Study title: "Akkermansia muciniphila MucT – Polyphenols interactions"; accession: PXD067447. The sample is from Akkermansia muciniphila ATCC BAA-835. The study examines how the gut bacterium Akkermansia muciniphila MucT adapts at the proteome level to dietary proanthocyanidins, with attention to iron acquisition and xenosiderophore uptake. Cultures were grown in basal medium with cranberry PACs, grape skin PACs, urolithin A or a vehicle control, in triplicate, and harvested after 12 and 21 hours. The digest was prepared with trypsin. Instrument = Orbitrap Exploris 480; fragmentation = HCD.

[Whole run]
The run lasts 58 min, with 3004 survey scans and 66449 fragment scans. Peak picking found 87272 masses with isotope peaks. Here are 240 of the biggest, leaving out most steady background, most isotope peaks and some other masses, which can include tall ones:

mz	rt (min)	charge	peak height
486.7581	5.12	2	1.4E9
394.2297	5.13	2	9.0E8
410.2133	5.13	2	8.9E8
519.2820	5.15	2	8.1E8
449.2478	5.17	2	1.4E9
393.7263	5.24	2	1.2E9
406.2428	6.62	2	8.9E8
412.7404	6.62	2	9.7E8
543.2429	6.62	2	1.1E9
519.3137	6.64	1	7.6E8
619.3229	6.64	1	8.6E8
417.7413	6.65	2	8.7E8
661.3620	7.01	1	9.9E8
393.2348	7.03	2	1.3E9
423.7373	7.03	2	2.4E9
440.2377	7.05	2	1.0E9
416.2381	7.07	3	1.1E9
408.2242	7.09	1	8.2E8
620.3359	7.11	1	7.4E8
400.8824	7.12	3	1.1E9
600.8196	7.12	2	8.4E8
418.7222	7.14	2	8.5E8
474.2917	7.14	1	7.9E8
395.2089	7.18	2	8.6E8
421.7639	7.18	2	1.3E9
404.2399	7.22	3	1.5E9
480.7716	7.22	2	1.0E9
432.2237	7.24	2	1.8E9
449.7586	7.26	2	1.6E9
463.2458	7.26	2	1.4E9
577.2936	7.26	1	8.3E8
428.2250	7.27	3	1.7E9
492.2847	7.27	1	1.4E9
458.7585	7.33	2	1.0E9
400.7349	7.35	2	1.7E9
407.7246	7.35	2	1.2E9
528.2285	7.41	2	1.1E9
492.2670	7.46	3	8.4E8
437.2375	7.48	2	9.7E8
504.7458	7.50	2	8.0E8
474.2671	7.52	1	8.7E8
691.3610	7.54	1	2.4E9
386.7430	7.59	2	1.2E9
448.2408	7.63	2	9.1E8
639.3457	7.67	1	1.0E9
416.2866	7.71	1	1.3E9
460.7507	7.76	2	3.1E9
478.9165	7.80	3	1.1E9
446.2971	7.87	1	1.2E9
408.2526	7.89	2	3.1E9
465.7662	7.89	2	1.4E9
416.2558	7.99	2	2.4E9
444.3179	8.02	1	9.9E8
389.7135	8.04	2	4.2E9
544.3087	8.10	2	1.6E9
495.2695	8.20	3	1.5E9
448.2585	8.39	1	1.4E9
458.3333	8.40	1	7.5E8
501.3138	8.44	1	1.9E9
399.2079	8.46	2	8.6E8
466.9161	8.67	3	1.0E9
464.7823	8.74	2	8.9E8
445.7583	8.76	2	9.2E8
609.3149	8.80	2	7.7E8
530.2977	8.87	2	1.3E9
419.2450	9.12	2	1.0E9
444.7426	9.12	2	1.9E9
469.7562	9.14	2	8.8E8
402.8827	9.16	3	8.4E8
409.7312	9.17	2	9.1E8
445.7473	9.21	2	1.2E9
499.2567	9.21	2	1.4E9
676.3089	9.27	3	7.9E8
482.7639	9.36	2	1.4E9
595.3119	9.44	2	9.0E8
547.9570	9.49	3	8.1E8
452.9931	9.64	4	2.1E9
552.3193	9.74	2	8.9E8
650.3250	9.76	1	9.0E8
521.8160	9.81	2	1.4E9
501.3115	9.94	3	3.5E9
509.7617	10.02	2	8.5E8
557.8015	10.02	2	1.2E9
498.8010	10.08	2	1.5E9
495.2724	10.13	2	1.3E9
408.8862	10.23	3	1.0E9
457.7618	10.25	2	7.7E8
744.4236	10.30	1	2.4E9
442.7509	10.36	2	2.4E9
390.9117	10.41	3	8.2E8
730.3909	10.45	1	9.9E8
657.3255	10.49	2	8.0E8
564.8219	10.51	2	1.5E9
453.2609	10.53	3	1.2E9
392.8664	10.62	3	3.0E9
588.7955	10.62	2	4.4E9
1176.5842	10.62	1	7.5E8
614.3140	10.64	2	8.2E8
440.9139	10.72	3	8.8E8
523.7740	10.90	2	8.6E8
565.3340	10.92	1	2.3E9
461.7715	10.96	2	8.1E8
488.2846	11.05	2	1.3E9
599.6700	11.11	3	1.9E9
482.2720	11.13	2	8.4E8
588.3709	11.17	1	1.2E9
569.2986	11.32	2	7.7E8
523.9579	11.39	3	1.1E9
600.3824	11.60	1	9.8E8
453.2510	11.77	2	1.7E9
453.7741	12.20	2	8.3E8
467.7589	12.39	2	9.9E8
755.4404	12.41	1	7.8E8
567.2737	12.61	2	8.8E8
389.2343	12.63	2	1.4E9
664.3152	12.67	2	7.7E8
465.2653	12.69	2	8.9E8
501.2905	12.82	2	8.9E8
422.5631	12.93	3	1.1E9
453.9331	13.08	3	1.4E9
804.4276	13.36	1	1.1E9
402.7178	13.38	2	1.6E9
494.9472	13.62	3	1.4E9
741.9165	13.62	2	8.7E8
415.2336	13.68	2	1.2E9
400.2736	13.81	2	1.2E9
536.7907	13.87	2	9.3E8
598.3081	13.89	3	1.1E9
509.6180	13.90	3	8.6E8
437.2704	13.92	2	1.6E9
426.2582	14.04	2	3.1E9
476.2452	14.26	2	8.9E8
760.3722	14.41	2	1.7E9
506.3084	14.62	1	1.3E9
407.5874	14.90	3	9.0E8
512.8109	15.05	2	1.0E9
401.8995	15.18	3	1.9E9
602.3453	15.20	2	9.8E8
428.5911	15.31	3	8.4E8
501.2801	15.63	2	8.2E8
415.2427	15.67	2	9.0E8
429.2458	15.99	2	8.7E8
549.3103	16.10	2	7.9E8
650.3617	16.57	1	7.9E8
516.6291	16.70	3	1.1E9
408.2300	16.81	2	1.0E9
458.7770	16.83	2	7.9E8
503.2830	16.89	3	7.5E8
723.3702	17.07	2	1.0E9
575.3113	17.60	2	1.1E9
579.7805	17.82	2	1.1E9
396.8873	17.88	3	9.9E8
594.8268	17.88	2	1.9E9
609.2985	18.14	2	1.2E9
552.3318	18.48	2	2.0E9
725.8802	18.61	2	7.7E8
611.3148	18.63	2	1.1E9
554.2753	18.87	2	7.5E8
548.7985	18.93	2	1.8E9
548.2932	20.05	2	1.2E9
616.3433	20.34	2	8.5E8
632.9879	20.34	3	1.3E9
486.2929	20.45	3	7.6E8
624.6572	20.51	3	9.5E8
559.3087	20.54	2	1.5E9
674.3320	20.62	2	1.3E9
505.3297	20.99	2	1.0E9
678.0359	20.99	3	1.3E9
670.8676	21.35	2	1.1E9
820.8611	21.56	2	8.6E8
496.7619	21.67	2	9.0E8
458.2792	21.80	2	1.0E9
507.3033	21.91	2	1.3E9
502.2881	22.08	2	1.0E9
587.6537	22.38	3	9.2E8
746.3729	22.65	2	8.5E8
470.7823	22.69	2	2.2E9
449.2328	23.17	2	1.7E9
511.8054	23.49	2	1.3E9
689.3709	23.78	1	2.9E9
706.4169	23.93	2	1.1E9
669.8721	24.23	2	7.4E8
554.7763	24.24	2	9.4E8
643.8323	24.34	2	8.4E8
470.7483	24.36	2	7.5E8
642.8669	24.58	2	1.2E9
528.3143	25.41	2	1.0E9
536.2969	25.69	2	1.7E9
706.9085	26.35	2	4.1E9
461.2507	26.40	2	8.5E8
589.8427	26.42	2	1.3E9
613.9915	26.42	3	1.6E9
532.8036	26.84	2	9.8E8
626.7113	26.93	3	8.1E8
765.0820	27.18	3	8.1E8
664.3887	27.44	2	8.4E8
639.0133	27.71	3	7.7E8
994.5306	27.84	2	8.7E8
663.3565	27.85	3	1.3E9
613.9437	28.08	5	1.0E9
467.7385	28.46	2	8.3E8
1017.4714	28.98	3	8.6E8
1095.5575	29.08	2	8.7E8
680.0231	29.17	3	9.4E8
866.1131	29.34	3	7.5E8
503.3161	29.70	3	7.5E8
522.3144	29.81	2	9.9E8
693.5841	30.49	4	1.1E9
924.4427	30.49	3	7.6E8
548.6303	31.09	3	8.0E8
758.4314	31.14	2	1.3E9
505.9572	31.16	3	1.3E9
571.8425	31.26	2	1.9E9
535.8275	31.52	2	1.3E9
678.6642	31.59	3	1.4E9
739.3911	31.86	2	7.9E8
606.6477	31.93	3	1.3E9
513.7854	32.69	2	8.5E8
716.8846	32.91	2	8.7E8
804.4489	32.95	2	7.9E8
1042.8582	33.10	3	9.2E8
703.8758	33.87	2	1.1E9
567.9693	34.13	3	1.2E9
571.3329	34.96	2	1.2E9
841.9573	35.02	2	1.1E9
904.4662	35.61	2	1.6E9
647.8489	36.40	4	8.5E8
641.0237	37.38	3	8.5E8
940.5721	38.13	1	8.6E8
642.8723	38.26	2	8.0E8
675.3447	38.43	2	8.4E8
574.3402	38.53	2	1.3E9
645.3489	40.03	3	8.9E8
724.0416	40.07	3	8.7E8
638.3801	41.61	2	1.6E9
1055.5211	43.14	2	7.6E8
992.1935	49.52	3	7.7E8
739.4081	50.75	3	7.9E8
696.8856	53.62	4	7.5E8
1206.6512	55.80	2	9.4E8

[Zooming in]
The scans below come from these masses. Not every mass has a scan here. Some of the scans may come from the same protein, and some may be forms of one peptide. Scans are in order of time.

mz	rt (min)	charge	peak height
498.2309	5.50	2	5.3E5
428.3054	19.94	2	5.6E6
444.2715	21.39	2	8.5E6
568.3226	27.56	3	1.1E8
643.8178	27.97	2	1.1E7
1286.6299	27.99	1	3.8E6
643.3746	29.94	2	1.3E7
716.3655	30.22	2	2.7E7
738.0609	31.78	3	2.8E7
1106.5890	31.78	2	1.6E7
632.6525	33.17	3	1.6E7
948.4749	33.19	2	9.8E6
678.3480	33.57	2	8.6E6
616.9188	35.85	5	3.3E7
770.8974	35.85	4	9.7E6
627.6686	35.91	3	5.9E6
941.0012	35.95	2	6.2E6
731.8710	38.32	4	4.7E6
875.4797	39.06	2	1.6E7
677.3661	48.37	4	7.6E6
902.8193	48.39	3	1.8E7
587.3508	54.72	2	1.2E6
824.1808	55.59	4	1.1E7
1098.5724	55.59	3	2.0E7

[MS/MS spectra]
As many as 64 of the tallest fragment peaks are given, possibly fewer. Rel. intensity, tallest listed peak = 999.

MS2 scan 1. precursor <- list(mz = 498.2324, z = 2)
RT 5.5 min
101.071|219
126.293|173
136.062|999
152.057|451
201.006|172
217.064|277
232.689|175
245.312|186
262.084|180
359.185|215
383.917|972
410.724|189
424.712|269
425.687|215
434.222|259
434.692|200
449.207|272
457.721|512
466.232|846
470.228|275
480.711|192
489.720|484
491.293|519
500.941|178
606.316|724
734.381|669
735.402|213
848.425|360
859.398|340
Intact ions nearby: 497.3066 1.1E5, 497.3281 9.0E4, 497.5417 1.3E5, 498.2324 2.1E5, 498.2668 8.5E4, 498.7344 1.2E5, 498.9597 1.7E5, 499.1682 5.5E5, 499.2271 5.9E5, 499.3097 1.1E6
Leading candidate: M[Oxidation]NQDSTRK
Confidence: 0.80
Alternatives: none of these 0.20
Source protein: 4-hydroxy-3-methylbut-2-enyl diphosphate reductase (ispH, B2UM22), if the peptide is right
Peak labels: 101.071 imm Q, 262.084 b2, 359.185 y6-NH3^2+, 424.712 y7^2+, 466.232 p-CH4SO^2+, 489.720 p-NH3^2+, 491.293 y4, 606.316 y5, 734.381 y6, 848.425 y7

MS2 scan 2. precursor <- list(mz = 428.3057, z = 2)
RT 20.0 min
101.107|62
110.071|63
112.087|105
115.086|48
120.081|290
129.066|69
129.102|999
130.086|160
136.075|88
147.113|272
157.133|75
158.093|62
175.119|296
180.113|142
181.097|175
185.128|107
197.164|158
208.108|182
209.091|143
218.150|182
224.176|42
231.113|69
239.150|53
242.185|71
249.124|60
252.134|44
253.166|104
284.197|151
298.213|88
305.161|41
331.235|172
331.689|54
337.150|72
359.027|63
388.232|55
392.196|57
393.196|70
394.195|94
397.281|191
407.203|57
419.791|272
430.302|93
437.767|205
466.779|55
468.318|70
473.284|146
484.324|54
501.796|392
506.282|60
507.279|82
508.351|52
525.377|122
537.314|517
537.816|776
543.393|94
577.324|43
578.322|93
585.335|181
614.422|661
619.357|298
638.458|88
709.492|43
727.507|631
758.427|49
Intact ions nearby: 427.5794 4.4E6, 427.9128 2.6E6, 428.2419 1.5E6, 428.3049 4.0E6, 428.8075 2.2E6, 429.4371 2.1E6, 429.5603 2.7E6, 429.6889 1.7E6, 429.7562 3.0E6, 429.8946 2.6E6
Leading candidate: KLALVLAK
Confidence: 0.99
Alternatives: n/a
Source protein: Uncharacterized protein (Amuc_2170, B2UPU9)
Peak labels: 101.107 a1, 129.102 y1-H2O, 130.086 y1-NH3, 147.113 y1, 218.150 y2, 224.176 b2-H2O, 242.185 b2, 284.197 int. ALV, 298.213 int. LAL, 331.235 y3, 397.281 int. LALV, 419.791 p-NH3^2+, 430.302 y4, 508.351 b5-NH3, 525.377 b5, 543.393 y5, 614.422 y6, 638.458 b6, 709.492 b7, 727.507 y7

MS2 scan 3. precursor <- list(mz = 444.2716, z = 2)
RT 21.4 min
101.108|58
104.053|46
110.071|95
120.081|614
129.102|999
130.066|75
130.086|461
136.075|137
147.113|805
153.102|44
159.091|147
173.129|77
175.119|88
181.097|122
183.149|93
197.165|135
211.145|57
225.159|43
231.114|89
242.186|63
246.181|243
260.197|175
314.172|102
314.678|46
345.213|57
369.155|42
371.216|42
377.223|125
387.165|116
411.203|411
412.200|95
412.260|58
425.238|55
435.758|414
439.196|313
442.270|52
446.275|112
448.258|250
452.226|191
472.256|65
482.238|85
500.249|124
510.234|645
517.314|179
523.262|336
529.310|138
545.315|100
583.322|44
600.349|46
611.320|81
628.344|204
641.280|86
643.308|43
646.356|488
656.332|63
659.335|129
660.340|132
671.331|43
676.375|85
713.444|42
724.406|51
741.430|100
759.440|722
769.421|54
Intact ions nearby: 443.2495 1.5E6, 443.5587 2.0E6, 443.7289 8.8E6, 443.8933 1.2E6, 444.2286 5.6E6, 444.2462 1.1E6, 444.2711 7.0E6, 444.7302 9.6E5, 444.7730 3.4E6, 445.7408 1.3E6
Leading candidate: KLEAWLK
Confidence: 0.99
Alternatives: n/a
Source protein: Uncharacterized protein (Amuc_2170, B2UPU9)
Peak labels: 101.108 a1, 129.102 y1-H2O, 130.086 y1-NH3, 147.113 y1, 159.091 imm W, 225.159 b2-NH3, 242.186 b2, 260.197 y2, 314.172 int. LEA, 314.678 b5^2+, 369.155 int. EAW-H2O, 371.216 b6^2+, 387.165 int. EAW, 425.238 b4-NH3, 435.758 p-NH3^2+, 442.270 b4, 446.275 y3, 500.249 int. LEAW, 517.314 y4, 600.349 a5, 611.320 b5-NH3, 628.344 b5, 646.356 y5, 724.406 b6-NH3, 741.430 b6, 759.440 y6

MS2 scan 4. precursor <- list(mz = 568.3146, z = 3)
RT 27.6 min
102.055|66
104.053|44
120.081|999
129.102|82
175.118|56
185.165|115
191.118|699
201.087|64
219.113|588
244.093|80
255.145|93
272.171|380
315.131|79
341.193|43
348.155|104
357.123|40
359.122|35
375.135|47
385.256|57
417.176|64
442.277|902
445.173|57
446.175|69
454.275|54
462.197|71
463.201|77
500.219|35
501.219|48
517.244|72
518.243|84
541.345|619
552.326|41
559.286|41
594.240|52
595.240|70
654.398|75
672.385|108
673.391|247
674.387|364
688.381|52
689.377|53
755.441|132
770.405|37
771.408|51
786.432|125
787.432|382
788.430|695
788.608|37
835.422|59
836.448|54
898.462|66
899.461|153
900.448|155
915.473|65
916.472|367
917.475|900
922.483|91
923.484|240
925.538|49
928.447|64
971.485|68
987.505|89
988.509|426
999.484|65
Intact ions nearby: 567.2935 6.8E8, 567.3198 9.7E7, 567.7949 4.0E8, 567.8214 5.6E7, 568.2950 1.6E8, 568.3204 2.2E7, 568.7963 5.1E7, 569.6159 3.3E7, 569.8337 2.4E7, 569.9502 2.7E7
Leading candidate: VKNYAAMGITSIIHGK
Confidence: 0.90
Alternatives: n/a
Source protein: 4-hydroxy-3-methylbut-2-enyl diphosphate reductase (ispH, B2UM22)
Peak labels: 104.053 imm M, 129.102 y1-H2O, 341.193 y3, 454.275 y4, 559.286 b5-NH3, 654.398 y6, 755.441 y7, 770.405 b15-NH3^2+, 835.422 b8, 925.538 y9
Probable second peptide in the scan: FAENMVGLPR [z=2] - 175.118 y1, 219.113 b2, 272.171 y2, 348.155 b3, 385.256 y3, 442.277 y4, 462.197 b4, 541.345 y5, 672.385 y6, 786.432 y7, 915.473 y8

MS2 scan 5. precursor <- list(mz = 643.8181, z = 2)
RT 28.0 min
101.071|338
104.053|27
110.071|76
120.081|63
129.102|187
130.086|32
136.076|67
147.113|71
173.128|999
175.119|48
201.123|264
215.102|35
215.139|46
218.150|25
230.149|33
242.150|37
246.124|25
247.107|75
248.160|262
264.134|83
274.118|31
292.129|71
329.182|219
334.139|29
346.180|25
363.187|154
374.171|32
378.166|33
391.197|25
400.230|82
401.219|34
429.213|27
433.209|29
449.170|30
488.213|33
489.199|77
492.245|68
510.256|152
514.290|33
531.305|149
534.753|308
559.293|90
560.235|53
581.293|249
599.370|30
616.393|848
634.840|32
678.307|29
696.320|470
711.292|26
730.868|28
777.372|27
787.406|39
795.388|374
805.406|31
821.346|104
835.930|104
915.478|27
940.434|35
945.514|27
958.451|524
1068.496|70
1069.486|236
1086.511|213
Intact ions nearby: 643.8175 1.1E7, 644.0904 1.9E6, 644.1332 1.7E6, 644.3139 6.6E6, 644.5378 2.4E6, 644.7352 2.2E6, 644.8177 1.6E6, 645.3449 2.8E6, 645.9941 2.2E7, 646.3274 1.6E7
Leading candidate: SIQYVDAFDTK
Confidence: 0.99
Alternatives: n/a
Source protein: 4-hydroxy-3-methylbut-2-enyl diphosphate reductase (ispH, B2UM22)
Peak labels: 101.071 imm Q, 120.081 imm F, 129.102 y1-H2O, 130.086 y1-NH3, 136.076 imm Y, 147.113 y1, 173.128 a2, 201.123 b2, 215.102 int. VD, 230.149 y2-H2O, 242.150 int. IQ, 248.160 y2, 264.134 int. QY-CO, 292.129 int. QY, 329.182 b3, 334.139 int. DAF, 363.187 y3, 378.166 int. YVD, 391.197 int. QYV, 433.209 int. VDAF, 492.245 b4, 510.256 y4, 534.753 y9-H2O^2+, 581.293 y5, 678.307 y6-H2O, 696.320 y6, 777.372 b7, 795.388 y7, 940.434 y8-H2O, 958.451 y8, 1068.496 y9-H2O, 1069.486 y9-NH3, 1086.511 y9

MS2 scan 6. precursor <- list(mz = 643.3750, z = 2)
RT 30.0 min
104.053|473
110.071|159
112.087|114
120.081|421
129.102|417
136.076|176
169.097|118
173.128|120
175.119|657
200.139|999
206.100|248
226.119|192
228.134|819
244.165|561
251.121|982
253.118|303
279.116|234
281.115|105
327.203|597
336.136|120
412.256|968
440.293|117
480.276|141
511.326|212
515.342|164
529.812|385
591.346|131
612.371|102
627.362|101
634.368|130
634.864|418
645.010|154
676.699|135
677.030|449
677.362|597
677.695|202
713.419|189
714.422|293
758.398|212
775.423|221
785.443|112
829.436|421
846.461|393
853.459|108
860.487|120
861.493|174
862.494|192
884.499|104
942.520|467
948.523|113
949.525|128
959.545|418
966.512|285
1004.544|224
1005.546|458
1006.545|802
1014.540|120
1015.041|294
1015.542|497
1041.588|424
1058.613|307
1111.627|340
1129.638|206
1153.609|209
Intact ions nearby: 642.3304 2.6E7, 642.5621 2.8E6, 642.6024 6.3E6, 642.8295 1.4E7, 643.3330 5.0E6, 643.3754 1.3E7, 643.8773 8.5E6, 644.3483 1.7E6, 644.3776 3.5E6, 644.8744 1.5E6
Leading candidate: NIVLAMELARR
Confidence: 0.99
Alternatives: n/a
Source protein: Phosphoheptose isomerase (gmhA, B2UNE0)
Peak labels: 104.053 imm M, 112.087 imm R-NH3, 175.119 y1, 200.139 a2, 228.134 b2, 327.203 b3, 480.276 y8^2+, 511.326 b5, 515.342 y4, 529.812 y9^2+, 627.362 y5-NH3, 634.368 p-H2O^2+, 634.864 p-NH3^2+, 758.398 y6-NH3, 775.423 y6, 829.436 y7-NH3, 846.461 y7, 884.499 b8, 942.520 y8-NH3, 959.545 y8, 1041.588 y9-NH3, 1058.613 y9, 1111.627 b10
Probable second peptide in the scan: MFGSFTTVPAPK [z=2] - 244.165 y2, 279.116 b2, 336.136 b3, 412.256 y4, 612.371 y6, 713.419 y7, 860.487 y8, 1004.544 y10

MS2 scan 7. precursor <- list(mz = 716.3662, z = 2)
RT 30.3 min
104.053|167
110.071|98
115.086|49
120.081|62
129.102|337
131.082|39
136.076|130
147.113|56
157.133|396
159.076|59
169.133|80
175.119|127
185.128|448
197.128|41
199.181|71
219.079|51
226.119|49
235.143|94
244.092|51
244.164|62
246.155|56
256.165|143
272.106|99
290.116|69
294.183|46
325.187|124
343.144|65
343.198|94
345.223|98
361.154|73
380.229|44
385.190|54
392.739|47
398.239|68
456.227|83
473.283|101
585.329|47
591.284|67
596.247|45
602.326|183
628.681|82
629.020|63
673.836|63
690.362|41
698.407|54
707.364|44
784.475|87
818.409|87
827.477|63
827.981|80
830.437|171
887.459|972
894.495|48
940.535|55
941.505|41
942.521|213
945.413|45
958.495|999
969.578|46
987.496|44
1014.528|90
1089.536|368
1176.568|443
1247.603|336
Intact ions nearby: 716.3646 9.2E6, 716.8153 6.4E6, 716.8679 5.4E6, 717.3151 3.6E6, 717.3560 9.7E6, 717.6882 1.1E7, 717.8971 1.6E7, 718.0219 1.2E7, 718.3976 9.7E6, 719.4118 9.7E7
Leading candidate: ALASMAGDIEQVAR
Confidence: 0.99
Alternatives: n/a
Source protein: Phosphoheptose isomerase (gmhA, B2UNE0)
Peak labels: 104.053 imm M, 131.082 int. AS-CO, 157.133 a2, 159.076 int. AS, 175.119 y1, 185.128 b2, 219.079 int. SM, 244.092 int. AGD, 246.155 y2, 256.165 b3, 272.106 int. ASM-H2O, 290.116 int. ASM, 325.187 b4-H2O, 343.198 b4, 345.223 y3, 361.154 int. ASMA, 456.227 b5-H2O, 473.283 y4, 602.326 y5, 707.364 p-H2O^2+, 830.437 y7, 887.459 y8, 958.495 y9, 1089.536 y10, 1176.568 y11, 1247.603 y12

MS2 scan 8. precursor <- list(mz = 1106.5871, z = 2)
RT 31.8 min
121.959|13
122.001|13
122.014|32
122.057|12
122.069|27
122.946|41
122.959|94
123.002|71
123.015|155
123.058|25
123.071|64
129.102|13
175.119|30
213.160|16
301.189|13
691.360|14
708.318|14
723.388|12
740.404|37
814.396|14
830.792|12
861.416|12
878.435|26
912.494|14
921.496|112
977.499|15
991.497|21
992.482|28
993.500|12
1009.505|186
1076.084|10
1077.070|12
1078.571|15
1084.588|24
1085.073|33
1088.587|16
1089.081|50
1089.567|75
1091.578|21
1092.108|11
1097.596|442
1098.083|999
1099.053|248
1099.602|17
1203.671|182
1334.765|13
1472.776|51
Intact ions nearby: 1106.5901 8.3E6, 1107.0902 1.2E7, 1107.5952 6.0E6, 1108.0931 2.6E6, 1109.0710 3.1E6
Leading candidate: QLEGVGRPGDLLVGLSTSGNSR
Confidence: 0.90
Alternatives: n/a
Source protein: Phosphoheptose isomerase (gmhA, B2UNE0)
Peak labels: 175.119 y1, 213.160 int. LV, 708.318 y7, 723.388 b7-NH3, 740.404 b7, 861.416 y9-NH3, 878.435 y9, 912.494 y19-H2O^2+, 921.496 y19^2+, 977.499 y10, 991.497 b10-H2O, 992.482 b10-NH3, 1009.505 b10, 1097.596 p-H2O^2+, 1098.083 p-NH3^2+, 1203.671 y12, 1472.776 y15

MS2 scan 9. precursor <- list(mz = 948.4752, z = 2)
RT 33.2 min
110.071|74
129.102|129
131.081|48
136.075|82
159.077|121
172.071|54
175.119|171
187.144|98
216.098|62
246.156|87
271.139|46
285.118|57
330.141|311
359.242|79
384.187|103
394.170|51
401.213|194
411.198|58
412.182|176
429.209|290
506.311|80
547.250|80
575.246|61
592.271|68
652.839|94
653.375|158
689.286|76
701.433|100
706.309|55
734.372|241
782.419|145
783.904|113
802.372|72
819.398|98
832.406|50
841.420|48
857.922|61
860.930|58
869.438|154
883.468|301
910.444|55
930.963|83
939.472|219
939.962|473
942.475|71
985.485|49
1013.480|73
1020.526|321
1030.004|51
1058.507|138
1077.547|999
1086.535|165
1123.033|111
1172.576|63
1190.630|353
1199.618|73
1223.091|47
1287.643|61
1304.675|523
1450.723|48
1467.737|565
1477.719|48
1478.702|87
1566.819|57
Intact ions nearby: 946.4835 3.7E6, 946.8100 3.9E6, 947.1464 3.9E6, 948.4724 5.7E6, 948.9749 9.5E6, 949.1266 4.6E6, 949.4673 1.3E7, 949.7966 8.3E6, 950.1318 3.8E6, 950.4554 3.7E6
Leading candidate: SAGNVYNLGHTEFFLAR
Confidence: 0.99
Alternatives: n/a
Source protein: 4-hydroxy-3-methylbut-2-enyl diphosphate reductase (ispH, B2UM22)
Peak labels: 110.071 imm H, 131.081 a2, 136.075 imm Y, 159.077 b2, 172.071 int. GN, 175.119 y1, 216.098 b3, 246.156 y2, 271.139 int. GNV, 330.141 b4, 359.242 y3, 401.213 a5, 411.198 b5-H2O, 412.182 b5-NH3, 429.209 b5, 506.311 y4, 575.246 b6-NH3, 592.271 b6, 652.839 y11^2+, 653.375 y5, 689.286 b7-NH3, 706.309 b7, 734.372 y12^2+, 782.419 y6, 783.904 y13^2+, 802.372 b8-NH3, 819.398 b8, 860.930 y15-NH3^2+, 869.438 y15^2+, 883.468 y7, 939.472 p-H2O^2+, 939.962 p-NH3^2+, 985.485 a10, 1013.480 b10, 1020.526 y8, 1077.547 y9, 1190.630 y10, 1287.643 y11-NH3, 1304.675 y11, 1450.723 y12-NH3, 1467.737 y12, 1566.819 y13

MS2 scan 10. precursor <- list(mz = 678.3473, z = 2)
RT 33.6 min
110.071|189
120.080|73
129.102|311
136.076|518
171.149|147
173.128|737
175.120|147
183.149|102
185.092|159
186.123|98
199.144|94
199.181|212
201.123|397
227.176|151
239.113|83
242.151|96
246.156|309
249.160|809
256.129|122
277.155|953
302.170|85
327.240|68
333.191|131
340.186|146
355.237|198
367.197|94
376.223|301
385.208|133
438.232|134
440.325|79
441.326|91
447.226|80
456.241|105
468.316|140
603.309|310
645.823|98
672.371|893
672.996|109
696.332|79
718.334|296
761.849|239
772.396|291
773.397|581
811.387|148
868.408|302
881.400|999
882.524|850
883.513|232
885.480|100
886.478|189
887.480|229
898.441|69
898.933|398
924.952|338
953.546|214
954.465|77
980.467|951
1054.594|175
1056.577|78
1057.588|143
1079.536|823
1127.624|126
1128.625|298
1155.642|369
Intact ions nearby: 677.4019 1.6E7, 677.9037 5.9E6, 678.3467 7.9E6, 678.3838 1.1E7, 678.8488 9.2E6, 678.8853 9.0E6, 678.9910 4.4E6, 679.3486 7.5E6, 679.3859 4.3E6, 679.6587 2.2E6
Leading candidate: YLVVYDLEDAR
Confidence: 0.99
Alternatives: n/a
Source protein: 4-hydroxy-3-methylbut-2-enyl diphosphate reductase (ispH, B2UM22)
Peak labels: 136.076 imm Y, 175.120 y1, 246.156 y2, 249.160 a2, 277.155 b2, 376.223 b3, 603.309 y5, 718.334 y6, 881.400 y7, 980.467 y8, 1079.536 y9
Probable second peptide in the scan: TVTTAPIPLEWK [z=2] - 201.123 b2, 302.170 b3, 333.191 y2, 672.371 y5, 953.546 y8, 1054.594 y9, 1155.642 y10

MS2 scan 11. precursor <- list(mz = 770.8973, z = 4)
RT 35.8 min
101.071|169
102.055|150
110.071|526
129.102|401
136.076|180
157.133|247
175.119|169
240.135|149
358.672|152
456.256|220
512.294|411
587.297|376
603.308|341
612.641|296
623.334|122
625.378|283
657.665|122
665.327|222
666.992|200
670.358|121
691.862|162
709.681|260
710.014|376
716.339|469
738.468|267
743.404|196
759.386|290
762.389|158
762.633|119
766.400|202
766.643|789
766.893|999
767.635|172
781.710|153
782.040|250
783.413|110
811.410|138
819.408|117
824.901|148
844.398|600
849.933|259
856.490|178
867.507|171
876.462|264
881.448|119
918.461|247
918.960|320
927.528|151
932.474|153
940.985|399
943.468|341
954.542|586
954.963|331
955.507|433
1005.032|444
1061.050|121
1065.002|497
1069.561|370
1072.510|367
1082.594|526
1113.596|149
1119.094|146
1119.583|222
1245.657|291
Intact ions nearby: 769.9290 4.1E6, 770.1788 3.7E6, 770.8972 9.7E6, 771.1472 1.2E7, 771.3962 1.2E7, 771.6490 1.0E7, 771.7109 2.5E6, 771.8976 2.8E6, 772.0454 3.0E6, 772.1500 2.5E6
Leading candidate: RAEVMEQVEKEIQQHYQSELISHIR
Confidence: 0.99
Alternatives: n/a
Source protein: 4-hydroxy-3-methylbut-2-enyl diphosphate reductase (ispH, B2UM22)
Peak labels: 101.071 imm Q, 102.055 imm E, 110.071 imm H, 136.076 imm Y, 175.119 y1, 358.672 b6^2+, 456.256 b4, 512.294 y4, 587.297 b5, 612.641 b15^3+, 623.334 y10^2+, 625.378 y5, 665.327 b11^2+, 666.992 b16^3+, 670.358 y16^3+, 691.862 y11^2+, 709.681 b17^3+, 710.014 b17^3+ iso1, 716.339 b6, 738.468 y6, 766.400 p-H2O^4+, 766.643 p-NH3^4+, 766.893 p-NH3^4+ iso1, 781.710 b19^3+, 782.040 b19^3+ iso1, 811.410 y13-NH3^2+, 819.408 b20^3+, 844.398 b7, 849.933 b14^2+, 867.507 y7, 876.462 y14^2+, 918.461 b15^2+, 918.960 b15^2+ iso1, 932.474 y15-NH3^2+, 940.985 y15^2+, 943.468 b8, 954.542 y8, 1005.032 y16^2+, 1069.561 y17^2+, 1072.510 b9, 1082.594 y9, 1119.094 y18^2+, 1245.657 y10
Probable second peptide in the scan: ESVLDAAIDAPATLR [z=2] - 743.404 y7, 856.490 y8, 927.528 y9, 1113.596 y11

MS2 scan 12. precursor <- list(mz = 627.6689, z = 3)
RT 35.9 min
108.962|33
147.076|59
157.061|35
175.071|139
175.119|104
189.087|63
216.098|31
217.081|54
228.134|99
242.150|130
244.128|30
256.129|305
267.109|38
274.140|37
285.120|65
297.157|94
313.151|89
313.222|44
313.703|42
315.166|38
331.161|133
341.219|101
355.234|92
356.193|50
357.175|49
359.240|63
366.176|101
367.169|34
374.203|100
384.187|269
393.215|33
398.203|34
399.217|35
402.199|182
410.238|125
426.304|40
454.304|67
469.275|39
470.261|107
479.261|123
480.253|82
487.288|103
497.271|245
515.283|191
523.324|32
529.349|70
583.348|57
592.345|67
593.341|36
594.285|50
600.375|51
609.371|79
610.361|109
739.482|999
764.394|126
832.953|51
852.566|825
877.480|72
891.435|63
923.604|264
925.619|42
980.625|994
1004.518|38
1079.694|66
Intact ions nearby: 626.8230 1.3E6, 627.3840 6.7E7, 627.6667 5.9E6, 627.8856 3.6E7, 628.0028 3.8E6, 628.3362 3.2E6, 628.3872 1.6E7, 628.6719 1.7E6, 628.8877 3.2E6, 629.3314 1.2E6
Leading candidate: SEYIRNQILGIADNFK
Confidence: 0.90
Alternatives: n/a
Source protein: Phosphoheptose isomerase (gmhA, B2UNE0)
Peak labels: 189.087 a2, 217.081 b2, 594.285 y5, 764.394 y7, 832.953 y14^2+, 877.480 y8, 891.435 b7, 1004.518 b8
Probable second peptide in the scan: SSVGALLPGIAIR [z=2] - 175.071 b2, 175.119 y1, 274.140 b3, 331.161 b4, 359.240 y3, 402.199 b5, 515.283 b6, 529.349 y5, 739.482 y7, 852.566 y8, 923.604 y9, 980.625 y10, 1079.694 y11

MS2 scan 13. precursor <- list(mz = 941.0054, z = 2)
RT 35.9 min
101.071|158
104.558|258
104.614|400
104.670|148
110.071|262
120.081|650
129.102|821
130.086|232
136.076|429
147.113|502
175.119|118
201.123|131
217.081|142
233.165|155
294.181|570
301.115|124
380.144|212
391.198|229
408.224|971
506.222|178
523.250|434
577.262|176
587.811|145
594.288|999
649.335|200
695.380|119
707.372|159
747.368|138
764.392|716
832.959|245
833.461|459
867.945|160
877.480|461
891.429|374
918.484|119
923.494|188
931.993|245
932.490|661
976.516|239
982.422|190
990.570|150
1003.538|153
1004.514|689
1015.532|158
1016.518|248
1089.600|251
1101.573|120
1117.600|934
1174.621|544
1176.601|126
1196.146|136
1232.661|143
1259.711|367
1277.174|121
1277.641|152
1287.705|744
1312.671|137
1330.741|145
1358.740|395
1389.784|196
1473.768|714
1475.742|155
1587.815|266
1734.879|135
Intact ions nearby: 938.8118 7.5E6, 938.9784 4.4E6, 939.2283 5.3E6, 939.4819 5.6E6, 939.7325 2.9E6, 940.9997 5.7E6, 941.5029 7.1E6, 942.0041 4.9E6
Same neutral mass as scan 12, in a different charge state and at about the same time. The peaks in common include that scan's b2, b7, b8, y5, y7, y8 and y14^2+.
Leading candidate: SEYIRNQILGIADNFK
Confidence: 0.90
Alternatives: n/a
Source protein: Phosphoheptose isomerase (gmhA, B2UNE0)
Peak labels: 101.071 imm Q, 120.081 imm F, 129.102 y1-H2O, 130.086 y1-NH3, 136.076 imm Y, 147.113 y1, 217.081 b2, 294.181 y2, 301.115 int. ADN, 380.144 b3, 391.198 y3-NH3, 408.224 y3, 506.222 y4-NH3, 523.250 y4, 577.262 y5-NH3, 587.811 b10^2+, 594.288 y5, 649.335 b5, 707.372 y6, 747.368 y7-NH3, 764.392 y7, 832.959 y14^2+, 833.461 y14^2+ iso1, 867.945 b15^2+, 877.480 y8, 891.429 b7, 931.993 p-H2O^2+, 932.490 p-NH3^2+, 976.516 a8, 990.570 y9, 1004.514 b8, 1089.600 a9, 1117.600 b9, 1174.621 b10, 1232.661 y11, 1259.711 a11, 1287.705 b11, 1330.741 a12, 1358.740 b12, 1473.768 b13, 1587.815 b14, 1734.879 b15

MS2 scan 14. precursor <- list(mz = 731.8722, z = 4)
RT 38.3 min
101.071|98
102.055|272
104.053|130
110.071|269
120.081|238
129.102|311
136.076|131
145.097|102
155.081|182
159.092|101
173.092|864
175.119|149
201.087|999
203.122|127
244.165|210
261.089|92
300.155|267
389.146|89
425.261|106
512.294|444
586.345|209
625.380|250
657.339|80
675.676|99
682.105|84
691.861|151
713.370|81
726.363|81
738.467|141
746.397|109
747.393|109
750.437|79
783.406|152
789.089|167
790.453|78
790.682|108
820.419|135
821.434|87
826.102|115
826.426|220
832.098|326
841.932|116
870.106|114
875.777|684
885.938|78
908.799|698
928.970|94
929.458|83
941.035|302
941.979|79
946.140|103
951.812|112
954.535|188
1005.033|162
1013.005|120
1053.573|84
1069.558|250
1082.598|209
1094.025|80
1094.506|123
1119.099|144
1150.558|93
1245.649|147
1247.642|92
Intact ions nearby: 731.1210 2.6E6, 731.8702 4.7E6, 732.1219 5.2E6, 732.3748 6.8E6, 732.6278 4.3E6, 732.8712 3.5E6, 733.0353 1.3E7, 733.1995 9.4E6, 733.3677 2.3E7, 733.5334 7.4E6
Compared with scan 11, the neutral mass is about 156.10 Da lighter. Recurring here: scan 11's y6, y8, y9, y10, y11^2+, y16^2+, y17^2+ and y18^2+. Shifted by that mass: that scan's b4 to 300.155 (b3 here).
Leading candidate: AEVMEQVEKEIQQHYQSELISHIR
Confidence: 0.99
Alternatives: n/a
Source protein: 4-hydroxy-3-methylbut-2-enyl diphosphate reductase (ispH, B2UM22)
Peak labels: 101.071 imm Q, 102.055 imm E, 104.053 imm M, 110.071 imm H, 136.076 imm Y, 173.092 a2, 175.119 y1, 201.087 b2, 261.089 int. ME, 300.155 b3, 425.261 y3, 512.294 y4, 625.380 y5, 691.861 y11^2+, 713.370 y17^3+, 738.467 y6, 746.397 y18^3+, 747.393 y12-NH3^2+, 789.089 y19^3+, 832.098 y20^3+, 875.777 y21^3+, 908.799 y22^3+, 951.812 y23^3+, 954.535 y8, 1005.033 y16^2+, 1069.558 y17^2+, 1082.598 y9, 1094.025 b18^2+, 1119.099 y18^2+, 1150.558 b19^2+, 1245.649 y10, 1247.642 y20^2+

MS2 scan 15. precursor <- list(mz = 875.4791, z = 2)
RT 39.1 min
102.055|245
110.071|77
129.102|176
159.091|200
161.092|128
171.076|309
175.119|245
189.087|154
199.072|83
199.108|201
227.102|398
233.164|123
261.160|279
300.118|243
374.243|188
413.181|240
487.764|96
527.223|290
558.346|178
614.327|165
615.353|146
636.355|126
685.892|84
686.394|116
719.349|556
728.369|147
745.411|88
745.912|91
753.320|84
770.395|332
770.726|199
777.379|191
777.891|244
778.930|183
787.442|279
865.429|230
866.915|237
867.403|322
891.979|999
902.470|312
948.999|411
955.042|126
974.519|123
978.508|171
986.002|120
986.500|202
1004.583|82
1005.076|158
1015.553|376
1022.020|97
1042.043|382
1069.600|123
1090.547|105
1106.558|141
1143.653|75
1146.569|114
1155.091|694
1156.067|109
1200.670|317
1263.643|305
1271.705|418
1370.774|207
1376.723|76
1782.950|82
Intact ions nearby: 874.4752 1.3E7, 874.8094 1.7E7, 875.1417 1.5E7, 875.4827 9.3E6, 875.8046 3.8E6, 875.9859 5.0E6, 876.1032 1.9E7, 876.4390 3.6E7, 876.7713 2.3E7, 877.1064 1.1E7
Leading candidate: IFLIGDIIHNPEVNR
Confidence: 0.90
Alternatives: n/a
Source protein: 4-hydroxy-3-methylbut-2-enyl diphosphate reductase (ispH, B2UM22)
Peak labels: 102.055 imm E, 110.071 imm H, 175.119 y1, 233.164 a2, 261.160 b2, 374.243 b3, 614.327 y5, 728.369 y6, 745.411 y13^2+, 745.912 y13^2+ iso1, 865.429 y7, 978.508 y8, 1004.583 b9-H2O, 1263.643 y11, 1376.723 y12
Probable second peptide in the scan: TSEPEWNPEWVAGKLDTAAQLQR [z=3] - 189.087 b2, 615.353 y5, 686.394 y6, 787.442 y7, 902.470 y8, 1015.553 y9, 1143.653 y10, 1200.670 y11, 1271.705 y12, 1370.774 y13, 1782.950 y16

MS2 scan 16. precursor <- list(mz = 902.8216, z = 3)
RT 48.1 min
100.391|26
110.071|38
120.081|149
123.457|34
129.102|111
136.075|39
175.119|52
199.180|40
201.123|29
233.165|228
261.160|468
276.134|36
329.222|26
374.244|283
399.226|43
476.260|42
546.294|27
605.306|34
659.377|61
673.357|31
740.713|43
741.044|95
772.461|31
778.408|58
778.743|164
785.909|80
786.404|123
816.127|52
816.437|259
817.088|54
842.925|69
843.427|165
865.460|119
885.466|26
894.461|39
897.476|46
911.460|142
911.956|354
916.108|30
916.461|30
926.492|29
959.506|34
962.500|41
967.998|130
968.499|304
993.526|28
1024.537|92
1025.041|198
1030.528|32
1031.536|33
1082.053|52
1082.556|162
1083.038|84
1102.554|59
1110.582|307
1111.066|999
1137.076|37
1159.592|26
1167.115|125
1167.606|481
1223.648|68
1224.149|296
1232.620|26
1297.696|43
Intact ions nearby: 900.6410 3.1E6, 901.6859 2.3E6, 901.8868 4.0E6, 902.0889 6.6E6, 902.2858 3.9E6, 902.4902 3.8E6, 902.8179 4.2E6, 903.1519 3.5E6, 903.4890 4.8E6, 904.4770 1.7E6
Against scan 15, the neutral mass is about 956.50 Da heavier. Shared peaks include scan 15's b2, b3 and y1. Moved by the same mass, divided by the ion's charge: that scan's y13^2+ to 1223.648 (y21^2+ here).
Leading candidate: IFLIGDIIHNPEVNRQLEEMGIR
Confidence: 0.99
Alternatives: n/a
Source protein: 4-hydroxy-3-methylbut-2-enyl diphosphate reductase (ispH, B2UM22)
Peak labels: 110.071 imm H, 120.081 imm F, 175.119 y1, 233.165 a2, 261.160 b2, 374.244 b3, 399.226 int. LIGD, 476.260 y4, 605.306 y5, 659.377 b6, 673.357 b12-NH3^2+, 772.461 b7, 778.408 y20^3+, 785.909 y13^2+, 786.404 y13^2+ iso1, 842.925 y14^2+, 911.460 y15^2+, 967.998 y16^2+, 1024.537 y17^2+, 1025.041 y17^2+ iso1, 1082.053 y18^2+, 1167.115 y20^2+, 1223.648 y21^2+

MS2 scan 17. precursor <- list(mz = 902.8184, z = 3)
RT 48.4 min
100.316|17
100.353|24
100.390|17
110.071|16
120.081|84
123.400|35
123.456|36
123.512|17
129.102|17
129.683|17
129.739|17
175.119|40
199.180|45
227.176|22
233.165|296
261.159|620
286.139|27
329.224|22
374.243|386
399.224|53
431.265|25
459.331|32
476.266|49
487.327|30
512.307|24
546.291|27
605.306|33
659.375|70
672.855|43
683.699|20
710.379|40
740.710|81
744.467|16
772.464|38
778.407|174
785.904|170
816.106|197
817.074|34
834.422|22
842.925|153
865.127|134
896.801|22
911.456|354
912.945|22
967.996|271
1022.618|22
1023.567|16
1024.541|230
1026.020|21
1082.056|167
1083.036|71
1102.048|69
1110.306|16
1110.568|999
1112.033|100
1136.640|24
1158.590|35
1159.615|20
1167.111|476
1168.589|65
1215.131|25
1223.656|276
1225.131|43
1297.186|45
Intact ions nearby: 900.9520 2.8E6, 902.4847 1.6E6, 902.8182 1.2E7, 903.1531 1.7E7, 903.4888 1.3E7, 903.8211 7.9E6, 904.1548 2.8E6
The same precursor as scan 16 and at about the same time. Recurring here: that scan's y14^2+, y15^2+, y16^2+, y17^2+, y18^2+, y20^2+, y20^3+ and y21^2+.
Leading candidate: IFLIGDIIHNPEVNRQLEEMGIR
Confidence: 0.99
Alternatives: n/a
Source protein: 4-hydroxy-3-methylbut-2-enyl diphosphate reductase (ispH, B2UM22)
Peak labels: 110.071 imm H, 120.081 imm F, 175.119 y1, 199.180 int. LI-CO, 227.176 int. LI, 233.165 a2, 261.159 b2, 286.139 int. IGD, 374.243 b3, 399.224 int. LIGD, 431.265 int. FLIG, 459.331 a4, 476.266 y4, 487.327 b4, 605.306 y5, 659.375 b6, 672.855 y11^2+, 744.467 a7, 772.464 b7, 778.407 y20^3+, 785.904 y13^2+, 816.106 y21^3+, 834.422 y14-NH3^2+, 842.925 y14^2+, 865.127 y22^3+, 896.801 p-H2O^3+, 911.456 y15^2+, 967.996 y16^2+, 1024.541 y17^2+, 1082.056 y18^2+, 1102.048 y19-NH3^2+, 1110.568 y19^2+, 1136.640 b10, 1158.590 y20-NH3^2+, 1167.111 y20^2+, 1215.131 y21-NH3^2+, 1223.656 y21^2+, 1297.186 y22^2+

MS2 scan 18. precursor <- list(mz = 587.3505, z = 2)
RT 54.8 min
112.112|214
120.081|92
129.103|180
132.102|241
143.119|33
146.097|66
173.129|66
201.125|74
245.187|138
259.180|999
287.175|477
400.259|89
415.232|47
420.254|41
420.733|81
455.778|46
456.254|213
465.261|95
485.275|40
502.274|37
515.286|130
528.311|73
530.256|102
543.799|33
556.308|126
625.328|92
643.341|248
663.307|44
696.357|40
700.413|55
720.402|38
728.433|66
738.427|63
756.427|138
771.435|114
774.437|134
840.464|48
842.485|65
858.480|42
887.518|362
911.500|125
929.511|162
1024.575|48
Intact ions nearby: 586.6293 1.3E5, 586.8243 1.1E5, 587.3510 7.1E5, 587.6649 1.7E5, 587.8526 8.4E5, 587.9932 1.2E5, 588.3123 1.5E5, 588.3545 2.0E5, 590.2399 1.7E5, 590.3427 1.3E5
Leading candidate: unknown

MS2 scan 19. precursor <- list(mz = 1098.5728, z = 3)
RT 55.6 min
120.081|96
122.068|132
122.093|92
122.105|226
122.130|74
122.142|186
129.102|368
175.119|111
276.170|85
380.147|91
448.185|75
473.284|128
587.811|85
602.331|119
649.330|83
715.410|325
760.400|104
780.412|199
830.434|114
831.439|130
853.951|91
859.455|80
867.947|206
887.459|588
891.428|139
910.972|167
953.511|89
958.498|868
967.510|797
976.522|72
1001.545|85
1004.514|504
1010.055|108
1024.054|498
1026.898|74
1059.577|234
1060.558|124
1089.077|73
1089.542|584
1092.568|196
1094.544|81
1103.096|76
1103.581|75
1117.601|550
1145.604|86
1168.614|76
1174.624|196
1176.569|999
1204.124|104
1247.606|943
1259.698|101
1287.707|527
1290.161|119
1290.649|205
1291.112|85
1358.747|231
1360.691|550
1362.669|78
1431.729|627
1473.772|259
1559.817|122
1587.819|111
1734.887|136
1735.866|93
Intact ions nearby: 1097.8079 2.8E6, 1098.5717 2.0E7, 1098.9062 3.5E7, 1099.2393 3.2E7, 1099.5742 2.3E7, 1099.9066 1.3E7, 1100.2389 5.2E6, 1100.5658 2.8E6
Against scan 13, the neutral mass is about 1412.70 Da heavier. The peaks in common include scan 13's b10, b10^2+, b11, b12, b13, b14, b15 and b15^2+. Moved by the same mass: scan 13's y1 to 1559.817 (y15 here).
Leading candidate: SEYIRNQILGIADNFKALASMAGDIEQVAR
Confidence: 0.99
Alternatives: n/a
Source protein: Phosphoheptose isomerase (gmhA, B2UNE0)
Peak labels: 120.081 imm F, 175.119 y1, 276.170 int. FK, 380.147 b3, 448.185 int. ADNF, 473.284 y4, 587.811 b10^2+, 602.331 y5, 649.330 b5, 715.410 y6, 780.412 y15^2+, 830.434 y7, 853.951 y16^2+, 867.947 b15^2+, 887.459 y8, 891.428 b7, 910.972 y17^2+, 958.498 y9, 967.510 b17^2+, 976.522 a8, 1004.514 b8, 1024.054 b18^2+, 1059.577 b19^2+, 1060.558 y20^2+, 1089.542 y10, 1092.568 p-H2O^3+, 1103.096 b20^2+, 1117.601 b9, 1145.604 y22^2+, 1168.614 b21^2+, 1174.624 b10, 1176.569 y11, 1204.124 b22^2+, 1247.606 y12, 1287.707 b11, 1290.161 b24^2+, 1358.747 b12, 1360.691 y13, 1431.729 y14, 1473.772 b13, 1559.817 y15, 1587.819 b14, 1734.887 b15

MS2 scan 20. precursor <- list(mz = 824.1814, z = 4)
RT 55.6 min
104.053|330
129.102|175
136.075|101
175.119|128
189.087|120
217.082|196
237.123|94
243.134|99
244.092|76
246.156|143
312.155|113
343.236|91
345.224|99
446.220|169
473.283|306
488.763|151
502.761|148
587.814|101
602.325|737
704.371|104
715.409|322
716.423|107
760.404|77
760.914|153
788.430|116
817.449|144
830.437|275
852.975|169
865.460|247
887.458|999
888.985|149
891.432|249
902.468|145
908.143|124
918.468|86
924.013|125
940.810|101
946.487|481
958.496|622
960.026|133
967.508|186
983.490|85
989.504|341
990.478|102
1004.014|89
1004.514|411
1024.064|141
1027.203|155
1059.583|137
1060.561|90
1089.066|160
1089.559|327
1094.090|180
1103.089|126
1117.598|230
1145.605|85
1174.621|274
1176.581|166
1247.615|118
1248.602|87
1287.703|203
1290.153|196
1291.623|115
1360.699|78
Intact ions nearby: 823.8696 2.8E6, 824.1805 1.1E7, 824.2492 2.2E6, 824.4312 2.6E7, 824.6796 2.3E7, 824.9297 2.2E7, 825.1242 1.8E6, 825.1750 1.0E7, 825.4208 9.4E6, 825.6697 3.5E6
Same neutral mass as scan 19, in a different charge state and at about the same time. Shared peaks include that scan's y5, y6, y7, y8, y9, y12, y13 and y22^2+.
Leading candidate: SEYIRNQILGIADNFKALASMAGDIEQVAR
Confidence: 0.99
Alternatives: n/a
Source protein: Phosphoheptose isomerase (gmhA, B2UNE0)
Peak labels: 104.053 imm M, 136.075 imm Y, 175.119 y1, 189.087 a2, 217.082 b2, 243.134 int. IE, 244.092 int. AGD, 246.156 y2, 345.224 y3, 446.220 b7^2+, 473.283 y4, 502.761 b8^2+, 587.814 b10^2+, 602.325 y5, 715.409 y6, 830.437 y7, 887.458 y8, 891.432 b7, 958.496 y9, 967.508 b17^2+, 1004.514 b8, 1089.066 y21^2+, 1089.559 y21^2+ iso1, 1094.090 b20-H2O^2+, 1103.089 b20^2+, 1117.598 b9, 1145.605 y22^2+, 1174.621 b10, 1247.615 y12, 1287.703 b11, 1290.153 b24^2+, 1360.699 y13

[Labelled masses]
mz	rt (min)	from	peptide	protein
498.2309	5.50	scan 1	M[Oxidation]NQDSTRK (uncertain)	ispH, if the peptide is right
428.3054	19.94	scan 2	KLALVLAK	Uncharacterized protein (B2UPU9)
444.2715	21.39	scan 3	KLEAWLK	Uncharacterized protein (B2UPU9)
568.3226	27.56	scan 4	VKNYAAMGITSIIHGK	ispH
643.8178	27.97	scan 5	SIQYVDAFDTK	ispH
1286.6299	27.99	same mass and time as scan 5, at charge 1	SIQYVDAFDTK	ispH
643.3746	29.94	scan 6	NIVLAMELARR	gmhA
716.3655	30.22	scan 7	ALASMAGDIEQVAR	gmhA
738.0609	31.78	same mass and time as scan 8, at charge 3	QLEGVGRPGDLLVGLSTSGNSR	gmhA
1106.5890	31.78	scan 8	QLEGVGRPGDLLVGLSTSGNSR	gmhA
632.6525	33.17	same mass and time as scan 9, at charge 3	SAGNVYNLGHTEFFLAR	ispH
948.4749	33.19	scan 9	SAGNVYNLGHTEFFLAR	ispH
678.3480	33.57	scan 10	YLVVYDLEDAR	ispH
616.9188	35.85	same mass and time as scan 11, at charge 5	RAEVMEQVEKEIQQHYQSELISHIR	ispH
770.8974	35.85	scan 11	RAEVMEQVEKEIQQHYQSELISHIR	ispH
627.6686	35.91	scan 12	SEYIRNQILGIADNFK	gmhA
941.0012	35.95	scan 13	SEYIRNQILGIADNFK	gmhA
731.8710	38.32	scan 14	AEVMEQVEKEIQQHYQSELISHIR	ispH
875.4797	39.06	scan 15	IFLIGDIIHNPEVNR	ispH
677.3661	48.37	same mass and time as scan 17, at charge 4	IFLIGDIIHNPEVNRQLEEMGIR	ispH
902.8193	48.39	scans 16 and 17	IFLIGDIIHNPEVNRQLEEMGIR	ispH
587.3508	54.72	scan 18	unknown	-
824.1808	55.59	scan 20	SEYIRNQILGIADNFKALASMAGDIEQVAR	gmhA
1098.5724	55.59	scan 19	SEYIRNQILGIADNFKALASMAGDIEQVAR	gmhA

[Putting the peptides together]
- Scans 2 and 3: 2 peptides of Uncharacterized protein (Amuc_2170, B2UPU9). These scans cover residues 6-13 and 34-40 of its 47 residues.
- Scans 4, 5, 9, 10, 11, 14, 15, 16 and 17: 8 peptides of 4-hydroxy-3-methylbut-2-enyl diphosphate reductase (ispH, B2UM22). These scans cover residues 15-56, 83-105, 162-177, 199-209 and 342-352 of its 399 residues. Scan 1 may belong here too.
- Scans 6, 7, 8, 12, 13, 19 and 20: 5 peptides of Phosphoheptose isomerase (gmhA, B2UNE0). These scans cover residues 2-31 and 101-133 of its 189 residues.